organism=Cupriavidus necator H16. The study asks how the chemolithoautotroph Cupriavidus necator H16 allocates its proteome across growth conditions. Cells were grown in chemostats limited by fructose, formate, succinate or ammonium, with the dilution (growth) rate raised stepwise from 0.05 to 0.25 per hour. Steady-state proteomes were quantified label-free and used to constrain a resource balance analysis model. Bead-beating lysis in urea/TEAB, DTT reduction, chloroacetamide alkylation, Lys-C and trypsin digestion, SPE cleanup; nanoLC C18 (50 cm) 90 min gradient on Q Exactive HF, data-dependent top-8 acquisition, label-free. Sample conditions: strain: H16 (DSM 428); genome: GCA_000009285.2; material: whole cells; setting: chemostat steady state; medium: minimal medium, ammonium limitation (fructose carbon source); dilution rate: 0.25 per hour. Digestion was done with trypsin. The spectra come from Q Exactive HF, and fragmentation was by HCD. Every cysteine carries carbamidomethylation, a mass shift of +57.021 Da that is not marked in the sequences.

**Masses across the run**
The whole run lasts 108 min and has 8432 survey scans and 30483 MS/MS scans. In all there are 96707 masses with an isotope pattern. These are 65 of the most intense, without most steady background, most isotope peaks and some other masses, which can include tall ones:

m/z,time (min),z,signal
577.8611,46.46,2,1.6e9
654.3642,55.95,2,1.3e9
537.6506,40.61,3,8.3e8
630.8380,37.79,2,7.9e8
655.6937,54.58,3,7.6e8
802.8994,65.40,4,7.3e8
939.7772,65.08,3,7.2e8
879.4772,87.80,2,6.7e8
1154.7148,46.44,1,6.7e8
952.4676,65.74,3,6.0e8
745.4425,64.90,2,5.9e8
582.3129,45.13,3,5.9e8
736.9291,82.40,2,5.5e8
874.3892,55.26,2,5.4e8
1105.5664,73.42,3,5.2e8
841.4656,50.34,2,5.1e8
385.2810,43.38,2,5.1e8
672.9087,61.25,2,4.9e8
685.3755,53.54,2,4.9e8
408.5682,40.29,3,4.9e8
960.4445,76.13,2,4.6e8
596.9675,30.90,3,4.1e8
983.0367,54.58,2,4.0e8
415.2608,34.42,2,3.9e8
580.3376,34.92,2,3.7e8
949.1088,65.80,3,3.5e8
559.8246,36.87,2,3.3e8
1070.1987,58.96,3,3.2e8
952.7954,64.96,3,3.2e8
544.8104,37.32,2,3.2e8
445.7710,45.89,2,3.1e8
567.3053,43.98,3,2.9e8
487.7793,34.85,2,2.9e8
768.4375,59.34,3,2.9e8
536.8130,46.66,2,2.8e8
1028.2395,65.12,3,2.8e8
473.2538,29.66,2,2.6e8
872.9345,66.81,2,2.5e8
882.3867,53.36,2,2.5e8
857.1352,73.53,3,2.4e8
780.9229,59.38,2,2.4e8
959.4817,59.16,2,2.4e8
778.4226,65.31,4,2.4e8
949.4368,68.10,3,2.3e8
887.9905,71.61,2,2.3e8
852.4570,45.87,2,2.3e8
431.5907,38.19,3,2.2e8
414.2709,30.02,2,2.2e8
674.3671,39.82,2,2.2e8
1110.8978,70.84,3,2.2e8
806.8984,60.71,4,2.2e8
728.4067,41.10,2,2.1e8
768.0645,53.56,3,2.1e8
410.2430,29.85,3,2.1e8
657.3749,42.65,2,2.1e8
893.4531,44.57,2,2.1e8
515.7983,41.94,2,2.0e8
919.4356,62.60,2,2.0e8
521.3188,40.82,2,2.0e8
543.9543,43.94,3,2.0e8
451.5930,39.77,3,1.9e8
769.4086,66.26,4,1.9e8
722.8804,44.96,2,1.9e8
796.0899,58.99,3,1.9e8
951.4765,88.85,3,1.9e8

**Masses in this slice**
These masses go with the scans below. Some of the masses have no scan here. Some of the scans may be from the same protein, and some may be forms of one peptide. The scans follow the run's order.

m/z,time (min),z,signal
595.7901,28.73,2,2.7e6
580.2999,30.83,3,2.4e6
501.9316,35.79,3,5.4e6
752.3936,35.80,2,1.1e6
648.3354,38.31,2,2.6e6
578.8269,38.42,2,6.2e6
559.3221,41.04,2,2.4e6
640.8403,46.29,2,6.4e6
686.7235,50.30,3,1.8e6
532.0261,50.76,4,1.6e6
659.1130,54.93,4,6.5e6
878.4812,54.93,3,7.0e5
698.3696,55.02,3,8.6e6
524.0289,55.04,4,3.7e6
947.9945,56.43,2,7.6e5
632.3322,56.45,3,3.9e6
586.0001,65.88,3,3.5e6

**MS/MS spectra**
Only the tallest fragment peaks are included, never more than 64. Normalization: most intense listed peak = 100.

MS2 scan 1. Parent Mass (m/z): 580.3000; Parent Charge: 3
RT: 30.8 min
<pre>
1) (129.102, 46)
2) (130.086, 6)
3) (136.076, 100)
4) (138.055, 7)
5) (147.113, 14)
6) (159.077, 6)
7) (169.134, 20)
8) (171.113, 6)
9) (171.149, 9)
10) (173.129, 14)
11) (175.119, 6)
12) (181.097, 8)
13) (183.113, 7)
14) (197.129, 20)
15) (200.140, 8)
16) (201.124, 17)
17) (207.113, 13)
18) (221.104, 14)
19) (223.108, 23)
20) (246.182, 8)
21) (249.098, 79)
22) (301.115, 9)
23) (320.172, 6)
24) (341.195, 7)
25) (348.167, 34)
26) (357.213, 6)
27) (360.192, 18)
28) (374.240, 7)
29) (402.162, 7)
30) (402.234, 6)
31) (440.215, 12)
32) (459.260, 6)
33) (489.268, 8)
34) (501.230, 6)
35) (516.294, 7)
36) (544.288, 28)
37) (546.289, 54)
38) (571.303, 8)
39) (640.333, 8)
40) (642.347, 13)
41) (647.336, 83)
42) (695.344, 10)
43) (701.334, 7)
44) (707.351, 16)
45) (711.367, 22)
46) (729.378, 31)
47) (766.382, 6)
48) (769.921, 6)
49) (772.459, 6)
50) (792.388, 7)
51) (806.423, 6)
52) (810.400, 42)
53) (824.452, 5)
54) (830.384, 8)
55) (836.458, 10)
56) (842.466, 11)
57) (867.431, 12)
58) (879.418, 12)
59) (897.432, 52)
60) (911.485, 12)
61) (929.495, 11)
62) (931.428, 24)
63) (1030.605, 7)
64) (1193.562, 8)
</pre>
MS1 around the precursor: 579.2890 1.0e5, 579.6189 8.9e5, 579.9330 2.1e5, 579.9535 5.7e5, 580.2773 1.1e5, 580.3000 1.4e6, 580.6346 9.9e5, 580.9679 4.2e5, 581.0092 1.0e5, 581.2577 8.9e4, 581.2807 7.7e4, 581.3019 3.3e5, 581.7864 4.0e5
Fragment assignments:
147.11,y1
246.18,y2
374.24,y3
489.27,y4
546.29,y5
647.34,y6
810.40,y7
897.43,y8
200.14,b2
571.30,b5
642.35,b6
729.38,b7
842.47,b8
929.50,b9
129.10,y1-18
130.09,y1-17
357.21,y3-17
792.39,y7-18
879.42,y8-18
183.11,b2-17
440.22,b4-18
221.10,b4-17(2+)
711.37,b7-18
824.45,b8-18
911.49,b9-18
159.08,internal AS
173.13,internal SL-28
201.12,internal SL
301.12,internal GDQ
402.16,internal TGDQ
136.08,Y immonium
Sequence: AKEELASLSYTGDQVK
Conf.: secure
From: DUF2846 domain-containing protein (H16_A3383, Q0K6B9)

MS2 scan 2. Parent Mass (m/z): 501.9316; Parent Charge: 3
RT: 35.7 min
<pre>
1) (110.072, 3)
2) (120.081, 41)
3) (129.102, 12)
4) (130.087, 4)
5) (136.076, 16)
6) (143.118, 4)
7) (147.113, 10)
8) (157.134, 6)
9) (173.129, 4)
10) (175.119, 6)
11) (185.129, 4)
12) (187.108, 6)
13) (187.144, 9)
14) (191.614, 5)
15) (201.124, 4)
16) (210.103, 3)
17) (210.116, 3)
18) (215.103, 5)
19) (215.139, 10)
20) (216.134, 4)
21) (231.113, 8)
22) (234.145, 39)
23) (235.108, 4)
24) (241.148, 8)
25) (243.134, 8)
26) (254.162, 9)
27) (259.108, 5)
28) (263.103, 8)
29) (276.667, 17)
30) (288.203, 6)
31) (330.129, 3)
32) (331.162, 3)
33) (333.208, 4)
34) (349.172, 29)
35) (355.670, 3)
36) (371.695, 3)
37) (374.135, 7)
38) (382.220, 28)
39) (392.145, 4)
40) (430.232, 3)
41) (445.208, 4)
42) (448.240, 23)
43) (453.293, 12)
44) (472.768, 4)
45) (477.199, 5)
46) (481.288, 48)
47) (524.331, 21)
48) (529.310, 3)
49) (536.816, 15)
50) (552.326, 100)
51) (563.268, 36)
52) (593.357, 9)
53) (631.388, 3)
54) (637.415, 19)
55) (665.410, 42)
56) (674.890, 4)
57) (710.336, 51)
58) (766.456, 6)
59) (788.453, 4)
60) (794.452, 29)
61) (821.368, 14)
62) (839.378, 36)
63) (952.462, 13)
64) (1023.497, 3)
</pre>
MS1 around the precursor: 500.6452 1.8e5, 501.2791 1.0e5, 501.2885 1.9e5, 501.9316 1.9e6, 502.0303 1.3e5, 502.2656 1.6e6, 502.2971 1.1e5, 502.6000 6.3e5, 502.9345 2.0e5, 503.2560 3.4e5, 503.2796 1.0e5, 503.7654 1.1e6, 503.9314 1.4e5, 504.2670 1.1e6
Fragment assignments:
147.11,y1
234.15,y2
349.17,y3
448.24,y4
563.27,y5
710.34,y6
355.67,y6(2+)
839.38,y7
952.46,y8
1023.50,y9
254.16,b2
382.22,b3
191.61,b3(2+)
481.29,b4
241.15,b4(2+)
552.33,b5
276.67,b5(2+)
665.41,b6
333.21,b6(2+)
794.45,b7
129.10,y1-18
130.09,y1-17
216.13,y2-18
331.16,y3-18
430.23,y4-18
821.37,y7-18
453.29,a4
524.33,a5
637.42,a6
766.46,a7
157.13,internal AI-28
185.13,internal AI
187.11,internal DV-28
215.10,internal DV
215.14,internal IE-28
235.11,internal FD-28
243.13,internal IE
263.10,internal FD
330.13,internal DVD
374.14,internal EFD-18
392.15,internal EFD
477.20,internal FDVD
120.08,F immonium
Sequence: RPQVAIEFDVDSK
Conf.: secure
From: MBL fold metallo-hydrolase (H16_B0067, Q0K551)

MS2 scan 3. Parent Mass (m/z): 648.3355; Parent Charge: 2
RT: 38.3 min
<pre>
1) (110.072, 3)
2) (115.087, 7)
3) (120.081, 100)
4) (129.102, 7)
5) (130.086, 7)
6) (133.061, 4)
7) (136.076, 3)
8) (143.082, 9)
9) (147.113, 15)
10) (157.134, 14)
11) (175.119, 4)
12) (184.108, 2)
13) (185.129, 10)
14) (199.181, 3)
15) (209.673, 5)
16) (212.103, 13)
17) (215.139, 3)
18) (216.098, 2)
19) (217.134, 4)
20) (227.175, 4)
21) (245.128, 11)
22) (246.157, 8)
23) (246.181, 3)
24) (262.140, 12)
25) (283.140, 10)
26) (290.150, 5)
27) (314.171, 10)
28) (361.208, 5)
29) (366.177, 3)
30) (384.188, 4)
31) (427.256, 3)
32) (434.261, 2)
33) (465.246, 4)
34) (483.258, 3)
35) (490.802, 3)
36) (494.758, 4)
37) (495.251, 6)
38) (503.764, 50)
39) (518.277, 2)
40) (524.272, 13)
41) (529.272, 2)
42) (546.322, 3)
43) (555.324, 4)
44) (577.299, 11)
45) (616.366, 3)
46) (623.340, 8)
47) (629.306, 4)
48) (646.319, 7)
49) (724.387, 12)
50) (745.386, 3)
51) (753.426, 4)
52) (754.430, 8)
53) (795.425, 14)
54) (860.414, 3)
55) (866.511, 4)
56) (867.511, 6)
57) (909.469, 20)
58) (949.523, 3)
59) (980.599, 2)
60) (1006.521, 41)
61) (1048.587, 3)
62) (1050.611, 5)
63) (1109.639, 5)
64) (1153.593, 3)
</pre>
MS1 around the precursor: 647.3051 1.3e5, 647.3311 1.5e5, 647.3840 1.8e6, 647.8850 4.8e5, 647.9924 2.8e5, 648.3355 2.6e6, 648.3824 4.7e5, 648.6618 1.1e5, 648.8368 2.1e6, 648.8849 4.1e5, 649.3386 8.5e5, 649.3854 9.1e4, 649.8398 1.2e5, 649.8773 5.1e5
Fragment assignments:
147.11,y1
262.14,y2
361.21,y3
524.27,y4
623.34,y5
724.39,y6
795.43,y7
909.47,y8
1006.52,y9
503.76,y9(2+)
1153.59,y10
577.30,y10(2+)
143.08,b2
290.15,b3
129.10,y1-18
130.09,y1-17
494.76,y9-18(2+)
495.25,y9-17(2+)
115.09,a2
184.11,internal PN-28
212.10,internal PN
217.13,internal FP-28
245.13,internal FP
283.14,internal PNA
384.19,internal PNAT
483.26,internal PNATV
646.32,internal PNATVY
120.08,F immonium
136.08,Y immonium
Sequence: AAFPNATVYVDK
Conf.: secure
From: MBL fold metallo-hydrolase (H16_B0067, Q0K551)
Probable second peptide in the scan: AIEILHAAEVVK/2 at m/z 646.88, with b2 185.13, y2 246.18, b3 314.17, b4 427.26, y6 616.37, y7 753.43, y8 866.51

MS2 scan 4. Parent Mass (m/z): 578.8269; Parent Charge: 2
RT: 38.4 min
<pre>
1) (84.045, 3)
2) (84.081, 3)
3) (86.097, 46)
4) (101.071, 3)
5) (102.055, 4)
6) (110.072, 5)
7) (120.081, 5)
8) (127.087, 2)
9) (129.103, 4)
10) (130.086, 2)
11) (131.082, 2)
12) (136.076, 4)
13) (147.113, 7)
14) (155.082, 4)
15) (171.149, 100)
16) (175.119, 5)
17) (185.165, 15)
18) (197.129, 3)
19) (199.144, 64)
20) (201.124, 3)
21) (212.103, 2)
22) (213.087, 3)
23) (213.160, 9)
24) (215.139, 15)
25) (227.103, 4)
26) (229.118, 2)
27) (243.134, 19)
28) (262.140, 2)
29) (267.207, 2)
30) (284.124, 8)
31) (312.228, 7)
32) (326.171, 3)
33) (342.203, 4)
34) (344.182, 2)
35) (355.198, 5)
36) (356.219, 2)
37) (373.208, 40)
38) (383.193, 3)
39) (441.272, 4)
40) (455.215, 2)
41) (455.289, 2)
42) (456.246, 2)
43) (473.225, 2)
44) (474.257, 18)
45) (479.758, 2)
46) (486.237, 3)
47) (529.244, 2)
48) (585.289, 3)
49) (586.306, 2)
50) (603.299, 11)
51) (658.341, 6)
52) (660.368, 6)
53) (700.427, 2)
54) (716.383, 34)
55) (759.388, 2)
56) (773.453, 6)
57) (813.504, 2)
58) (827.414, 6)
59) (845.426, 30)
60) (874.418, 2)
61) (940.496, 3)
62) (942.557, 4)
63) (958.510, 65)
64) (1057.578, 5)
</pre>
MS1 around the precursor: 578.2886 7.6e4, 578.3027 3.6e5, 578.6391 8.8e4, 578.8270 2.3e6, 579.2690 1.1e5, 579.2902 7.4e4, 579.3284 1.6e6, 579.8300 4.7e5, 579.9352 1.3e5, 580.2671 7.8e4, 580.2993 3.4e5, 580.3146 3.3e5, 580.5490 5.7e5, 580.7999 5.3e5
Fragment assignments:
147.11,y1
373.21,y3
474.26,y4
603.30,y5
716.38,y6
845.43,y7
958.51,y8
479.76,y8(2+)
1057.58,y9
199.14,b2
312.23,b3
441.27,b4
129.10,y1-18
130.09,y1-17
355.20,y3-18
456.25,y4-18
585.29,y5-18
827.41,y7-18
940.50,y8-18
171.15,a2
185.17,internal VL-28
213.16,internal VL
215.14,internal LE-28
227.10,internal PE
243.13,internal LE
326.17,internal LET-18
342.20,internal VLE
344.18,internal LET
356.22,internal LEL
455.29,internal VLEL
473.23,internal ELET
84.05,E-18 immonium
84.08,K-17 immonium
86.10,L/I immonium
102.06,E immonium
Sequence: VVLELETPEK
Conf.: secure
From: DUF2846 domain-containing protein (H16_A3383, Q0K6B9)

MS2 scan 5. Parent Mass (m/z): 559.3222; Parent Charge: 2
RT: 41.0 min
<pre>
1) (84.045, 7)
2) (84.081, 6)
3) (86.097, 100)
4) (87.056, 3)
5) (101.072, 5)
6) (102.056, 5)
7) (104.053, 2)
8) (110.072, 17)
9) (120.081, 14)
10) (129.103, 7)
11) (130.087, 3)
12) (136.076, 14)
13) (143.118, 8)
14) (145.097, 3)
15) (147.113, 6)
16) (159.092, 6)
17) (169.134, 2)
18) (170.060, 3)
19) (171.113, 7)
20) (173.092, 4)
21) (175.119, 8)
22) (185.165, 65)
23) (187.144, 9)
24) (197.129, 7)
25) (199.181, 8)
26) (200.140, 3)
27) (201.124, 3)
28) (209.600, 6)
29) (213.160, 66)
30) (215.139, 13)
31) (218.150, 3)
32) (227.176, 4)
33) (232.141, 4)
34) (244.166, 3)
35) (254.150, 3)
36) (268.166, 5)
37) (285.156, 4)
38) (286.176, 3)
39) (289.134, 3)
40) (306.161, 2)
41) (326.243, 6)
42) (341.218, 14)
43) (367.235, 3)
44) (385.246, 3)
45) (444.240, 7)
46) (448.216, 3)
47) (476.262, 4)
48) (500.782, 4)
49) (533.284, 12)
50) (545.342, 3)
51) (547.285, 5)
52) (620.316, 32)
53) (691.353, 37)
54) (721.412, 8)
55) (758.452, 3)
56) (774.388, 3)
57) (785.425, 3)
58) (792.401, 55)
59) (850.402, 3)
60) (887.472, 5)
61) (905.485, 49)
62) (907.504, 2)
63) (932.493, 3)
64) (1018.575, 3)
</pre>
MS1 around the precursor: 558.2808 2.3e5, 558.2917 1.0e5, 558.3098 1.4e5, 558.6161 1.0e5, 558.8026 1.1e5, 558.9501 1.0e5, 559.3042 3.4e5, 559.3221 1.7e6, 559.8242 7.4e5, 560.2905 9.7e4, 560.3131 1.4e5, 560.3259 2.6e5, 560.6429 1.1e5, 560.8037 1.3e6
Fragment assignments:
175.12,y1
476.26,y4
533.28,y5
620.32,y6
691.35,y7
792.40,y8
905.49,y9
1018.58,y10
213.16,b2
326.24,b3
774.39,y8-18
887.47,y9-18
444.24,y9-18(2+)
500.78,y10-18(2+)
185.17,a2
145.10,internal TA-28
173.09,internal TA
187.14,internal LT-28
197.13,internal LT-18
199.18,internal LL-28
215.14,internal LT
227.18,internal LL
268.17,internal LTA-18
286.18,internal LTA
86.10,L/I immonium
120.08,F immonium
Sequence: VLLTASGGPFR
Conf.: secure
From: 1-deoxy-D-xylulose 5-phosphate reductoisomerase (dxr, Q0KA22)

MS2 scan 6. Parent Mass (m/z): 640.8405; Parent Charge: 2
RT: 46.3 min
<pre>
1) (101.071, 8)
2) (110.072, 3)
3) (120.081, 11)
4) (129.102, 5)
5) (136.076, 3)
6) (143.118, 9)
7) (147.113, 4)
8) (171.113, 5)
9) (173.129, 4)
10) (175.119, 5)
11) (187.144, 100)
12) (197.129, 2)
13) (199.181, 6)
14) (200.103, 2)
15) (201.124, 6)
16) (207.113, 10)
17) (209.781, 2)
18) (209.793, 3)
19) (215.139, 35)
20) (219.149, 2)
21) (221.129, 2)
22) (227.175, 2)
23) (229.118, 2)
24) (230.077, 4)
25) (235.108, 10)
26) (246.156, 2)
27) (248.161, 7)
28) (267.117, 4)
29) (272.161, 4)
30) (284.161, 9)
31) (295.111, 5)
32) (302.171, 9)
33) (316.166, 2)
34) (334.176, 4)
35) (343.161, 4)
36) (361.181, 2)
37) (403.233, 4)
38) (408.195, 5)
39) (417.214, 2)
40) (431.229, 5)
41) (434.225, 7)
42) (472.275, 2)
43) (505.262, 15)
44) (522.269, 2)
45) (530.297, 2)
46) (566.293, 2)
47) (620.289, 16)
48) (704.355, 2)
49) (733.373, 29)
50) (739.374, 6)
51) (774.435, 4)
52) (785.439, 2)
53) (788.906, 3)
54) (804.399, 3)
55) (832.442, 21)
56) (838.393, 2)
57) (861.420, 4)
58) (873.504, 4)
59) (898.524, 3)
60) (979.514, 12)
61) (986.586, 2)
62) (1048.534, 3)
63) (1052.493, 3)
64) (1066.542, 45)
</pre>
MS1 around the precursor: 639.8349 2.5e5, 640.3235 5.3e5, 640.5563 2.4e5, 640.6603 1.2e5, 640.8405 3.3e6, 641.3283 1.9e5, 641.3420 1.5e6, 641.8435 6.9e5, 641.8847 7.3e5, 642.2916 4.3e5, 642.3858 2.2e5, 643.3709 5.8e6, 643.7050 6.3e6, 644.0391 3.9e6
Fragment assignments:
147.11,y1
248.16,y2
434.23,y4
505.26,y5
620.29,y6
733.37,y7
832.44,y8
979.51,y9
1066.54,y10
215.14,b2
302.17,b3
129.10,y1-18
1048.53,y10-18
197.13,b2-18
284.16,b3-18
431.23,b4-18
530.30,b5-18
187.14,a2
173.13,internal LS-28
201.12,internal LS
207.11,internal SF-28
229.12,internal LD
235.11,internal SF
316.17,internal SFV-18
334.18,internal SFV
120.08,F immonium
Sequence: TLSFVLDAGETK
Conf.: secure
From: DUF2846 domain-containing protein (H16_A3383, Q0K6B9)

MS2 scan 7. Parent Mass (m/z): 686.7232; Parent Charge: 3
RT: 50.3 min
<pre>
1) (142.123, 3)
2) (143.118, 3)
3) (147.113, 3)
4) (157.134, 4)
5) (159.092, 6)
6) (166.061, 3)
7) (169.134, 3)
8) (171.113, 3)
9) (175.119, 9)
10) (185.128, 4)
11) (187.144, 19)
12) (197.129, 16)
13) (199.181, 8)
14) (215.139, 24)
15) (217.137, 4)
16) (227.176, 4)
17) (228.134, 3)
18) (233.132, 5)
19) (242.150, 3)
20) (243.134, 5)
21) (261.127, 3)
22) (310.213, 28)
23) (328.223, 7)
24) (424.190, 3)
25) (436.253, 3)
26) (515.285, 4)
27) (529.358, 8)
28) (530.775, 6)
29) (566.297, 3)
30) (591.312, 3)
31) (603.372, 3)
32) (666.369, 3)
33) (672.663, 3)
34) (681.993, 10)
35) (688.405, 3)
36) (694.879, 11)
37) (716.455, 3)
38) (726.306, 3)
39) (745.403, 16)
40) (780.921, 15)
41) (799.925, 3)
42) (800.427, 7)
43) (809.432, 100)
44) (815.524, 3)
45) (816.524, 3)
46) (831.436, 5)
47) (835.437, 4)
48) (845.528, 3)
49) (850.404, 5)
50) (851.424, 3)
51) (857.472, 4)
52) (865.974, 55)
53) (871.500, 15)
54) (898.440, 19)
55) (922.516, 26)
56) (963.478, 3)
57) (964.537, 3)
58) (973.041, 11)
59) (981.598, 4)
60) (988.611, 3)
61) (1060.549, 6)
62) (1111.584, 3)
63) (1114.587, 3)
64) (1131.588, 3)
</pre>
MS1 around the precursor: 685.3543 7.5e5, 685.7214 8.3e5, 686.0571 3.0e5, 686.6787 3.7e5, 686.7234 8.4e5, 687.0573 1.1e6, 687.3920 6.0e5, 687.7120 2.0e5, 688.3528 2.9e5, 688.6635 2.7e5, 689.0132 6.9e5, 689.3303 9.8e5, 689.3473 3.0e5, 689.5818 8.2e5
Fragment assignments:
175.12,y1
529.36,y4
666.37,y12(2+)
694.88,y13(2+)
745.40,y14(2+)
780.92,y15(2+)
809.43,y16(2+)
865.97,y17(2+)
922.52,y18(2+)
973.04,y19(2+)
215.14,b2
328.22,b3
1114.59,y10-17
800.43,y16-18(2+)
197.13,b2-18
310.21,b3-18
187.14,a2
143.12,internal LG-28
171.11,internal LG
199.18,internal IL-28
227.18,internal IL
Sequence: ITILGATGSIGESTLDVVRR
Conf.: secure
From: 1-deoxy-D-xylulose 5-phosphate reductoisomerase (dxr, Q0KA22)
Probable second peptide in the scan: IAGSLHM[+15.9949]TIQTAVLIETLK/3 at m/z 685.72, with y1 147.11, b2 185.13, b3 242.15, y5 603.37, y6 716.46, y7 815.52

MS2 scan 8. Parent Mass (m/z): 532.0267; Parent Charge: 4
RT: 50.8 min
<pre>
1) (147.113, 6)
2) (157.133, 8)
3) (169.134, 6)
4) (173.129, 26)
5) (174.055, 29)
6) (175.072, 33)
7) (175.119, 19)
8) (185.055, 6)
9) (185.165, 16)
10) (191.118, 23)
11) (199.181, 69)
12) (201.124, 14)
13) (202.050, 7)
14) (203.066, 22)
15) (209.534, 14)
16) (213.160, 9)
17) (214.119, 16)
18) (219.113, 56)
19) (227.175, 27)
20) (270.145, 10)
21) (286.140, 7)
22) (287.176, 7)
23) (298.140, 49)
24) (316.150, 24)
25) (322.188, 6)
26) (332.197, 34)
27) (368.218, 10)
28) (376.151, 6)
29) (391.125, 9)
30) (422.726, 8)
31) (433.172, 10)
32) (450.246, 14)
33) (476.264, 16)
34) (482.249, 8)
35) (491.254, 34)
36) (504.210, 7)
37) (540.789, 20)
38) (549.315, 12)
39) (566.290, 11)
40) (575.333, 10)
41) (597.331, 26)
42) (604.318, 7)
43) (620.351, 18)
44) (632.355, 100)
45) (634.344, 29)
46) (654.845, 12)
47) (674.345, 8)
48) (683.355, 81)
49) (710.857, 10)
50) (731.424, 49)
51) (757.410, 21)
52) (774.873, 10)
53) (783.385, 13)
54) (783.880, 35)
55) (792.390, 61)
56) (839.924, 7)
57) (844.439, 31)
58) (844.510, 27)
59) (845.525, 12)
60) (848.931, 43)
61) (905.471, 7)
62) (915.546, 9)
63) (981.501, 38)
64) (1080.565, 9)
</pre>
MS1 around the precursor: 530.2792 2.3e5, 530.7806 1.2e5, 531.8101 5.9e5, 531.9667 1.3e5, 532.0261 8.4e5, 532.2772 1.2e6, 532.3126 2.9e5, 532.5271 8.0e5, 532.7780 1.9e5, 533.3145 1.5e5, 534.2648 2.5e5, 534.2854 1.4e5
Fragment assignments:
175.12,y1
322.19,y2
450.25,y3
549.32,y4
620.35,y5
757.41,y6
844.44,y7
422.73,y7(2+)
981.50,y8
491.25,y8(2+)
1080.57,y9
540.79,y9(2+)
597.33,y10(2+)
654.85,y11(2+)
683.36,y12(2+)
792.39,y13(2+)
848.93,y14(2+)
566.29,y14(3+)
905.47,y15(2+)
203.07,b2
316.15,b3
482.25,y8-18(2+)
674.35,y12-18(2+)
783.39,y13-18(2+)
783.88,y13-17(2+)
839.92,y14-18(2+)
185.06,b2-18
298.14,b3-18
175.07,a2
173.13,internal SL-28
185.17,internal IV-28
199.18,internal LL-28
201.12,internal SL
213.16,internal IV
227.18,internal LL
286.14,internal GDI
391.13,internal W[+31.9898]GD
504.21,internal LW[+31.9898]GD
Sequence: DSLLLW[+31.9898]GDIVHSHAVQFR
Conf.: probable
From: MBL fold metallo-hydrolase (H16_B0067, Q0K551)

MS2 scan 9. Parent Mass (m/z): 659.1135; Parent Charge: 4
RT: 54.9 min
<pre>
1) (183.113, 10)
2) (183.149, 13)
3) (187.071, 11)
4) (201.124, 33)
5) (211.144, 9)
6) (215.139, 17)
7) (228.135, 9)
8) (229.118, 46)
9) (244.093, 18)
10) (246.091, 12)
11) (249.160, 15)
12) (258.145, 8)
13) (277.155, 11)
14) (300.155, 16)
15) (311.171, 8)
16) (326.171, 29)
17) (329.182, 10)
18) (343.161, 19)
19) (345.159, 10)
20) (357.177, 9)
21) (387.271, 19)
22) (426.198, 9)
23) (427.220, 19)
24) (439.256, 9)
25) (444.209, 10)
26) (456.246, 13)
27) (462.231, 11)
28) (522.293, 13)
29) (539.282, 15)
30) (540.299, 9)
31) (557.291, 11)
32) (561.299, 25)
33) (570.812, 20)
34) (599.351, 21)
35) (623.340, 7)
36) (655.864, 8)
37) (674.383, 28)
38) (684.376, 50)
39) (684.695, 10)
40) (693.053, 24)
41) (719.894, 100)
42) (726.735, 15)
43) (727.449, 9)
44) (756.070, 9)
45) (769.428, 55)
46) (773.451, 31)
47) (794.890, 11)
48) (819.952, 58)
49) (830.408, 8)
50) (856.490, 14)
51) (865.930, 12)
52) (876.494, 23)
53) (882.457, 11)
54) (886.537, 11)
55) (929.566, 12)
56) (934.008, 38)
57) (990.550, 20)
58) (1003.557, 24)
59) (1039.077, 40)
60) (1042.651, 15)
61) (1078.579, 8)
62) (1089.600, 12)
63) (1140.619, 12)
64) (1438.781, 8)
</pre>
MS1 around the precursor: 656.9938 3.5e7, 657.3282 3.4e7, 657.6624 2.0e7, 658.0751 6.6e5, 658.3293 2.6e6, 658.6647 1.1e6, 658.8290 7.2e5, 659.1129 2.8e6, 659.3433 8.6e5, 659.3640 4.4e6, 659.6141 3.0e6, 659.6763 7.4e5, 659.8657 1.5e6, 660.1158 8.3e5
Fragment assignments:
387.27,y3
599.35,y5
727.45,y6
856.49,y7
1003.56,y8
1140.62,y9
570.81,y9(2+)
655.86,y11(2+)
684.38,y12(2+)
1438.78,y13
719.89,y13(2+)
769.43,y14(2+)
819.95,y15(2+)
876.49,y16(2+)
934.01,y17(2+)
990.55,y18(2+)
1039.08,y19(2+)
693.05,y19(3+)
1089.60,y20(2+)
726.74,y20(3+)
229.12,b2
300.16,b3
357.18,b4
456.25,b5
557.29,b6
882.46,b9
539.28,b6-18
1078.58,b11-18
201.12,a2
329.18,a4
183.15,internal PL-28
187.07,internal DA
211.14,internal PL
215.14,internal LT
228.14,internal AGV
244.09,internal DAG
258.15,internal EK
326.17,internal PLD
343.16,internal DAGV
427.22,internal TPLD
439.26,internal PLDL
540.30,internal PLDLT
Sequence: IDAGVTPLDLTVAGGLHFEKPDLVR
Conf.: secure
From: 1-deoxy-D-xylulose 5-phosphate reductoisomerase (dxr, Q0KA22)

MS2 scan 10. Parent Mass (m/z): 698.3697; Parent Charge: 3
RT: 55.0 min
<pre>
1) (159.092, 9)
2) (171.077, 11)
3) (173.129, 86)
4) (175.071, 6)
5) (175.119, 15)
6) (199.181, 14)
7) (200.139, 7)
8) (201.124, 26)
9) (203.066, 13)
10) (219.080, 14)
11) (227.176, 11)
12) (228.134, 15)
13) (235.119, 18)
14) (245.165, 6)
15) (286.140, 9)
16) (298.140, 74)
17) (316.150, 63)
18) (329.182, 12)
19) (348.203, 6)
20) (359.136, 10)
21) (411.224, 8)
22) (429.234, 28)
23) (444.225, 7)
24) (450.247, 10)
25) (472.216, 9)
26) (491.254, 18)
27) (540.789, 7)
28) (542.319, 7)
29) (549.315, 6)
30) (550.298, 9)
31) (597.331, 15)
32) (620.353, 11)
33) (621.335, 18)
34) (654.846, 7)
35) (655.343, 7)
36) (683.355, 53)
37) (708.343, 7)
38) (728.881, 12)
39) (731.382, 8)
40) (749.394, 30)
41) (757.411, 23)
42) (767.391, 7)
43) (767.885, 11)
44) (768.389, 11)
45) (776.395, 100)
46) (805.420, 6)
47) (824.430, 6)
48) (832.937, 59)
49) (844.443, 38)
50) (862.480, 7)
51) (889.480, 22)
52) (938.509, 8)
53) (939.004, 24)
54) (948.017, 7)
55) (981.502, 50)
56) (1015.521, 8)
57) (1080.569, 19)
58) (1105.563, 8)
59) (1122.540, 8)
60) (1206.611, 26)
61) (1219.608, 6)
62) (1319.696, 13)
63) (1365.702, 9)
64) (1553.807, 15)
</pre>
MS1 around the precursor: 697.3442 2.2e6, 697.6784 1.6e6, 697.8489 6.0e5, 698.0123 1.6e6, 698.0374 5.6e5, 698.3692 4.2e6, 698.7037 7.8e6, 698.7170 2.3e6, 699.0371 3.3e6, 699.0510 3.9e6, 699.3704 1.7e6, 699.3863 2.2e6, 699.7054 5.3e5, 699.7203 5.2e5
Against scan 8, the neutral mass is about 31.99 Da lighter. Shared peaks include that scan's y7, y8, y8(2+), y9, y9(2+), y10(2+), y11(2+) and y12(2+). Moved by the same mass, divided by the ion's charge: that scan's y13(2+) to 776.40, y14(2+) to 832.94, y15(2+) to 889.48.
Fragment assignments:
175.12,y1
450.25,y3
549.32,y4
620.35,y5
757.41,y6
844.44,y7
981.50,y8
491.25,y8(2+)
1080.57,y9
540.79,y9(2+)
597.33,y10(2+)
654.85,y11(2+)
1365.70,y12
683.36,y12(2+)
776.40,y13(2+)
832.94,y14(2+)
889.48,y15(2+)
203.07,b2
316.15,b3
429.23,b4
542.32,b5
767.39,y13-18(2+)
767.89,y13-17(2+)
824.43,y14-17(2+)
298.14,b3-18
411.22,b4-18
175.07,a2
199.18,internal LL-28
200.14,internal VQ-28
227.18,internal LL
228.13,internal VQ
286.14,internal GDI
359.14,internal WGD
472.22,internal LWGD
159.09,W immonium
655.34,y11(2+) M+1
768.39,y13-17(2+) M+1
Sequence: DSLLLWGDIVHSHAVQFR
Conf.: secure
From: MBL fold metallo-hydrolase (H16_B0067, Q0K551)
Probable second peptide in the scan: TVQVIPHITNEIQAFVER/3 at m/z 698.72, with b2 201.12, b3 329.18, y4 550.30, y5 621.34, y6 749.39, y7 862.48, y9 1105.56, y10 1206.61, y11 1319.70, y13 1553.81

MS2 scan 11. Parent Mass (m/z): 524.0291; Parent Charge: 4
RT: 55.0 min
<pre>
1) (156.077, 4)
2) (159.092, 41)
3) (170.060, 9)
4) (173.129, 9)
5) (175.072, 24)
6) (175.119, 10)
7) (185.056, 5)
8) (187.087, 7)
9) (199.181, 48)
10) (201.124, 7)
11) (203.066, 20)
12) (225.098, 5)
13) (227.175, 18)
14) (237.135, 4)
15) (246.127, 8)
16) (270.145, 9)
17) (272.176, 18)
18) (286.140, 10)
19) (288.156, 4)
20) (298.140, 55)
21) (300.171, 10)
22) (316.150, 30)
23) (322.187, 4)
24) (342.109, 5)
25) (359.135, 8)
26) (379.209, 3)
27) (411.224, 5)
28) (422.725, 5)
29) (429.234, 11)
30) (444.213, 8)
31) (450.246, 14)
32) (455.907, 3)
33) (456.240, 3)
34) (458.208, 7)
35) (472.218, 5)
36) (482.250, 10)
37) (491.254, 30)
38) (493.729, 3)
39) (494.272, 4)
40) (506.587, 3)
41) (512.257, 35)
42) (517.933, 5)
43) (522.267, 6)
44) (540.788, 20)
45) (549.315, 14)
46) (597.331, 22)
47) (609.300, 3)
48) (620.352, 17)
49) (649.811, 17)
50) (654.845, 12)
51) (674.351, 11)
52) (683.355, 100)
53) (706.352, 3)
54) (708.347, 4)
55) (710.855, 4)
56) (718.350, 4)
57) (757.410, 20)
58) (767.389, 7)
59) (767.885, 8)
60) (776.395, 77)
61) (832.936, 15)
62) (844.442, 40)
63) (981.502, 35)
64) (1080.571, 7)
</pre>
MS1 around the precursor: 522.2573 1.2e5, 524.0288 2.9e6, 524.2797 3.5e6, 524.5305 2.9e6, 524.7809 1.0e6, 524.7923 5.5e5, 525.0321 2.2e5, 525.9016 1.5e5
Same neutral mass as scan 10, at another charge and at about the same time. The peaks in common include that scan's y8(2+), y9, y9(2+), y10(2+), y11(2+), y12(2+), y13(2+) and y14(2+).
Fragment assignments:
175.12,y1
322.19,y2
450.25,y3
549.32,y4
620.35,y5
757.41,y6
379.21,y6(2+)
844.44,y7
422.73,y7(2+)
981.50,y8
491.25,y8(2+)
1080.57,y9
540.79,y9(2+)
597.33,y10(2+)
654.85,y11(2+)
683.36,y12(2+)
455.91,y12(3+)
776.40,y13(2+)
517.93,y13(3+)
832.94,y14(2+)
203.07,b2
316.15,b3
429.23,b4
482.25,y8-18(2+)
674.35,y12-18(2+)
767.39,y13-18(2+)
767.89,y13-17(2+)
185.06,b2-18
298.14,b3-18
411.22,b4-18
175.07,a2
288.16,a3
173.13,internal SL-28
199.18,internal LL-28
201.12,internal SL
225.10,internal HS
227.18,internal LL
237.14,internal VH
272.18,internal LW-28
286.14,internal GDI
300.17,internal LW
359.14,internal WGD
472.22,internal LWGD
159.09,W immonium
456.24,y12(3+) M+1
Sequence: DSLLLWGDIVHSHAVQFR
Conf.: secure
From: MBL fold metallo-hydrolase (H16_B0067, Q0K551)

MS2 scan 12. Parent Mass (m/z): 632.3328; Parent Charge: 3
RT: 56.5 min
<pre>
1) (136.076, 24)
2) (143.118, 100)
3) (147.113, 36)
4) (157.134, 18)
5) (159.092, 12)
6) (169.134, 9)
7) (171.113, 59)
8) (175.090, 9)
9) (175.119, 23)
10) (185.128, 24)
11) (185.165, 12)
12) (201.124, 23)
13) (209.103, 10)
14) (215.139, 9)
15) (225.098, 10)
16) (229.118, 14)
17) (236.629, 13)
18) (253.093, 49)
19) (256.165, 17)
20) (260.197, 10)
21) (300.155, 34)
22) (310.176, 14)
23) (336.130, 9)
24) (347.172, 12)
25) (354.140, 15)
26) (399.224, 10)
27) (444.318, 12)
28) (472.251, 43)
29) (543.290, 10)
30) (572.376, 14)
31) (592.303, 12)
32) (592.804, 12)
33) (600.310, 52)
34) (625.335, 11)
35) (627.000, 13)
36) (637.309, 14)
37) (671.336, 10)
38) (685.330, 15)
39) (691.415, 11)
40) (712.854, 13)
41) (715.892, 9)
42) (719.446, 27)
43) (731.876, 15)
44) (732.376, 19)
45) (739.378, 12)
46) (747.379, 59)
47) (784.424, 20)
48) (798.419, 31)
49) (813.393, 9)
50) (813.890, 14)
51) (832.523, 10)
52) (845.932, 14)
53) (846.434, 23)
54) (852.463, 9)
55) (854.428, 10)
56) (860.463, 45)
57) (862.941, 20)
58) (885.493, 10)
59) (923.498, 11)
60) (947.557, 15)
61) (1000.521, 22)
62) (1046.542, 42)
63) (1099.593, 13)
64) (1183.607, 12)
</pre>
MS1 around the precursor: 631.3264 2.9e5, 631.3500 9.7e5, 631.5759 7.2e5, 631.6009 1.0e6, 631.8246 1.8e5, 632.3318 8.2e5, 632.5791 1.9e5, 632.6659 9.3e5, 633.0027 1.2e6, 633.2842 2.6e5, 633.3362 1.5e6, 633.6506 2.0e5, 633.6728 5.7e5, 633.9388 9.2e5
Fragment assignments:
175.12,y1
472.25,y4
236.63,y4(2+)
543.29,y5
600.31,y6
747.38,y7
860.46,y8
1046.54,y9
1183.61,y10
592.30,y10(2+)
798.42,y14(2+)
862.94,y15(2+)
171.11,b2
300.16,b3
399.22,b4
854.43,y15-17(2+)
143.12,a2
201.12,internal EV-28
209.10,internal AH
229.12,internal EV
159.09,W immonium
592.80,y10(2+) M+1
Sequence: GLEVIEAHWLFGAPAER
Conf.: secure
From: 1-deoxy-D-xylulose 5-phosphate reductoisomerase (dxr, Q0KA22)
Probable second peptide in the scan: IAAVLQHVHSNYEIDLFQALIK/4 at m/z 631.35, with y1 147.11, b2 185.13, b3 256.17, y2 260.20, y4 444.32, y5 572.38, y6 719.45, y8 947.56

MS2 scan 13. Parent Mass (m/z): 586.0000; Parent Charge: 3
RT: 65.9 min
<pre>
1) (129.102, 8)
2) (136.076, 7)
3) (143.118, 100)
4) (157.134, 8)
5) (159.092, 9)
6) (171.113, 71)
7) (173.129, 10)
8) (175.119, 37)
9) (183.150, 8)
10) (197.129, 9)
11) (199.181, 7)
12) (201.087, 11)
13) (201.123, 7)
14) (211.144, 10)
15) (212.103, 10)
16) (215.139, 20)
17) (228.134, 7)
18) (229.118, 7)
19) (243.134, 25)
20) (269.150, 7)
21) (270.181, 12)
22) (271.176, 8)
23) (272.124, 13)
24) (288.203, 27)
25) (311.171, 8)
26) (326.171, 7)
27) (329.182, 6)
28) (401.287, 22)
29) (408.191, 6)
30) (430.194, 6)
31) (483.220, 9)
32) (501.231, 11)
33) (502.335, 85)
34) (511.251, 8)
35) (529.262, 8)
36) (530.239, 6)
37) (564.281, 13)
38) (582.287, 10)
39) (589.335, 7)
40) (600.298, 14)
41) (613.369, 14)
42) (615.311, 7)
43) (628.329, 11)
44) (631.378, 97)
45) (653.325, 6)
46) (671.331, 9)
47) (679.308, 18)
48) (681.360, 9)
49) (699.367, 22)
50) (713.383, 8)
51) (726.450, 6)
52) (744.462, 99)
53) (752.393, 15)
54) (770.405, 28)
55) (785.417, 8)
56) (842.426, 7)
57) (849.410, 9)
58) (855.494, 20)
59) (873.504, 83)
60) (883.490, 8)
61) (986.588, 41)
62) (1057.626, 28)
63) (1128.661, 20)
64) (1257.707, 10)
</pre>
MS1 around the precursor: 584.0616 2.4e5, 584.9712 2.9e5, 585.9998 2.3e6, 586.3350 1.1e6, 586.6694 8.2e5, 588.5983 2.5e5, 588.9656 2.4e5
Fragment assignments:
175.12,y1
288.20,y2
401.29,y3
502.34,y4
631.38,y5
744.46,y6
873.50,y7
986.59,y8
1057.63,y9
1128.66,y10
1257.71,y11
171.11,b2
270.18,b3
628.33,b7
699.37,b8
770.41,b9
883.49,b10
271.18,y2-17
613.37,y5-18
726.45,y6-18
855.49,y7-18
681.36,b8-18
752.39,b9-18
143.12,a2
197.13,internal TL-18
201.09,internal AE
215.14,internal TL
243.13,internal LE
272.12,internal AEA
329.18,internal VGTA
Sequence: AVVGTAEAALELETLLR
Conf.: secure
From: 1-deoxy-D-xylulose 5-phosphate reductoisomerase (dxr, Q0KA22)

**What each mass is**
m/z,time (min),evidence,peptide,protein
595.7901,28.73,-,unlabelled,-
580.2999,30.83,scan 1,AKEELASLSYTGDQVK,DUF2846 domain-containing protein (Q0K6B9)
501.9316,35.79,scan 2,RPQVAIEFDVDSK,MBL fold metallo-hydrolase (Q0K551)
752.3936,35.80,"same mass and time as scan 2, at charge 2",RPQVAIEFDVDSK,MBL fold metallo-hydrolase (Q0K551)
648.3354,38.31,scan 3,AAFPNATVYVDK,MBL fold metallo-hydrolase (Q0K551)
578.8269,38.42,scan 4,VVLELETPEK,DUF2846 domain-containing protein (Q0K6B9)
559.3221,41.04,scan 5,VLLTASGGPFR,dxr
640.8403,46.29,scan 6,TLSFVLDAGETK,DUF2846 domain-containing protein (Q0K6B9)
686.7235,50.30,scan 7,ITILGATGSIGESTLDVVRR,dxr
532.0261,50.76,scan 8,DSLLLW[+31.9898]GDIVHSHAVQFR,MBL fold metallo-hydrolase (Q0K551)
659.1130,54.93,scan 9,IDAGVTPLDLTVAGGLHFEKPDLVR,dxr
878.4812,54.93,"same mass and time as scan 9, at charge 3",IDAGVTPLDLTVAGGLHFEKPDLVR,dxr
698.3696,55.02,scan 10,DSLLLWGDIVHSHAVQFR,MBL fold metallo-hydrolase (Q0K551)
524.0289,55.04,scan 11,DSLLLWGDIVHSHAVQFR,MBL fold metallo-hydrolase (Q0K551)
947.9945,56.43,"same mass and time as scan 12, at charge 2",GLEVIEAHWLFGAPAER,dxr
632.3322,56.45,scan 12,GLEVIEAHWLFGAPAER,dxr
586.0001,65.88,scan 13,AVVGTAEAALELETLLR,dxr

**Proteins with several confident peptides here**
- Scans 1, 4 and 6: 3 peptides of DUF2846 domain-containing protein (H16_A3383, Q0K6B9). These scans cover residues 97-108 and 123-148 of its 152 residues.
- Scans 2, 3, 8, 10 and 11: 3 peptides of MBL fold metallo-hydrolase (H16_B0067, Q0K551). These scans cover residues 177-188 and 264-294 of its 348 residues.
- Scans 5, 7, 9, 12 and 13: 5 peptides of 1-deoxy-D-xylulose 5-phosphate reductoisomerase (dxr, Q0KA22). These scans cover residues 4-23, 54-70, 174-184, 222-238 and 283-307 of its 393 residues.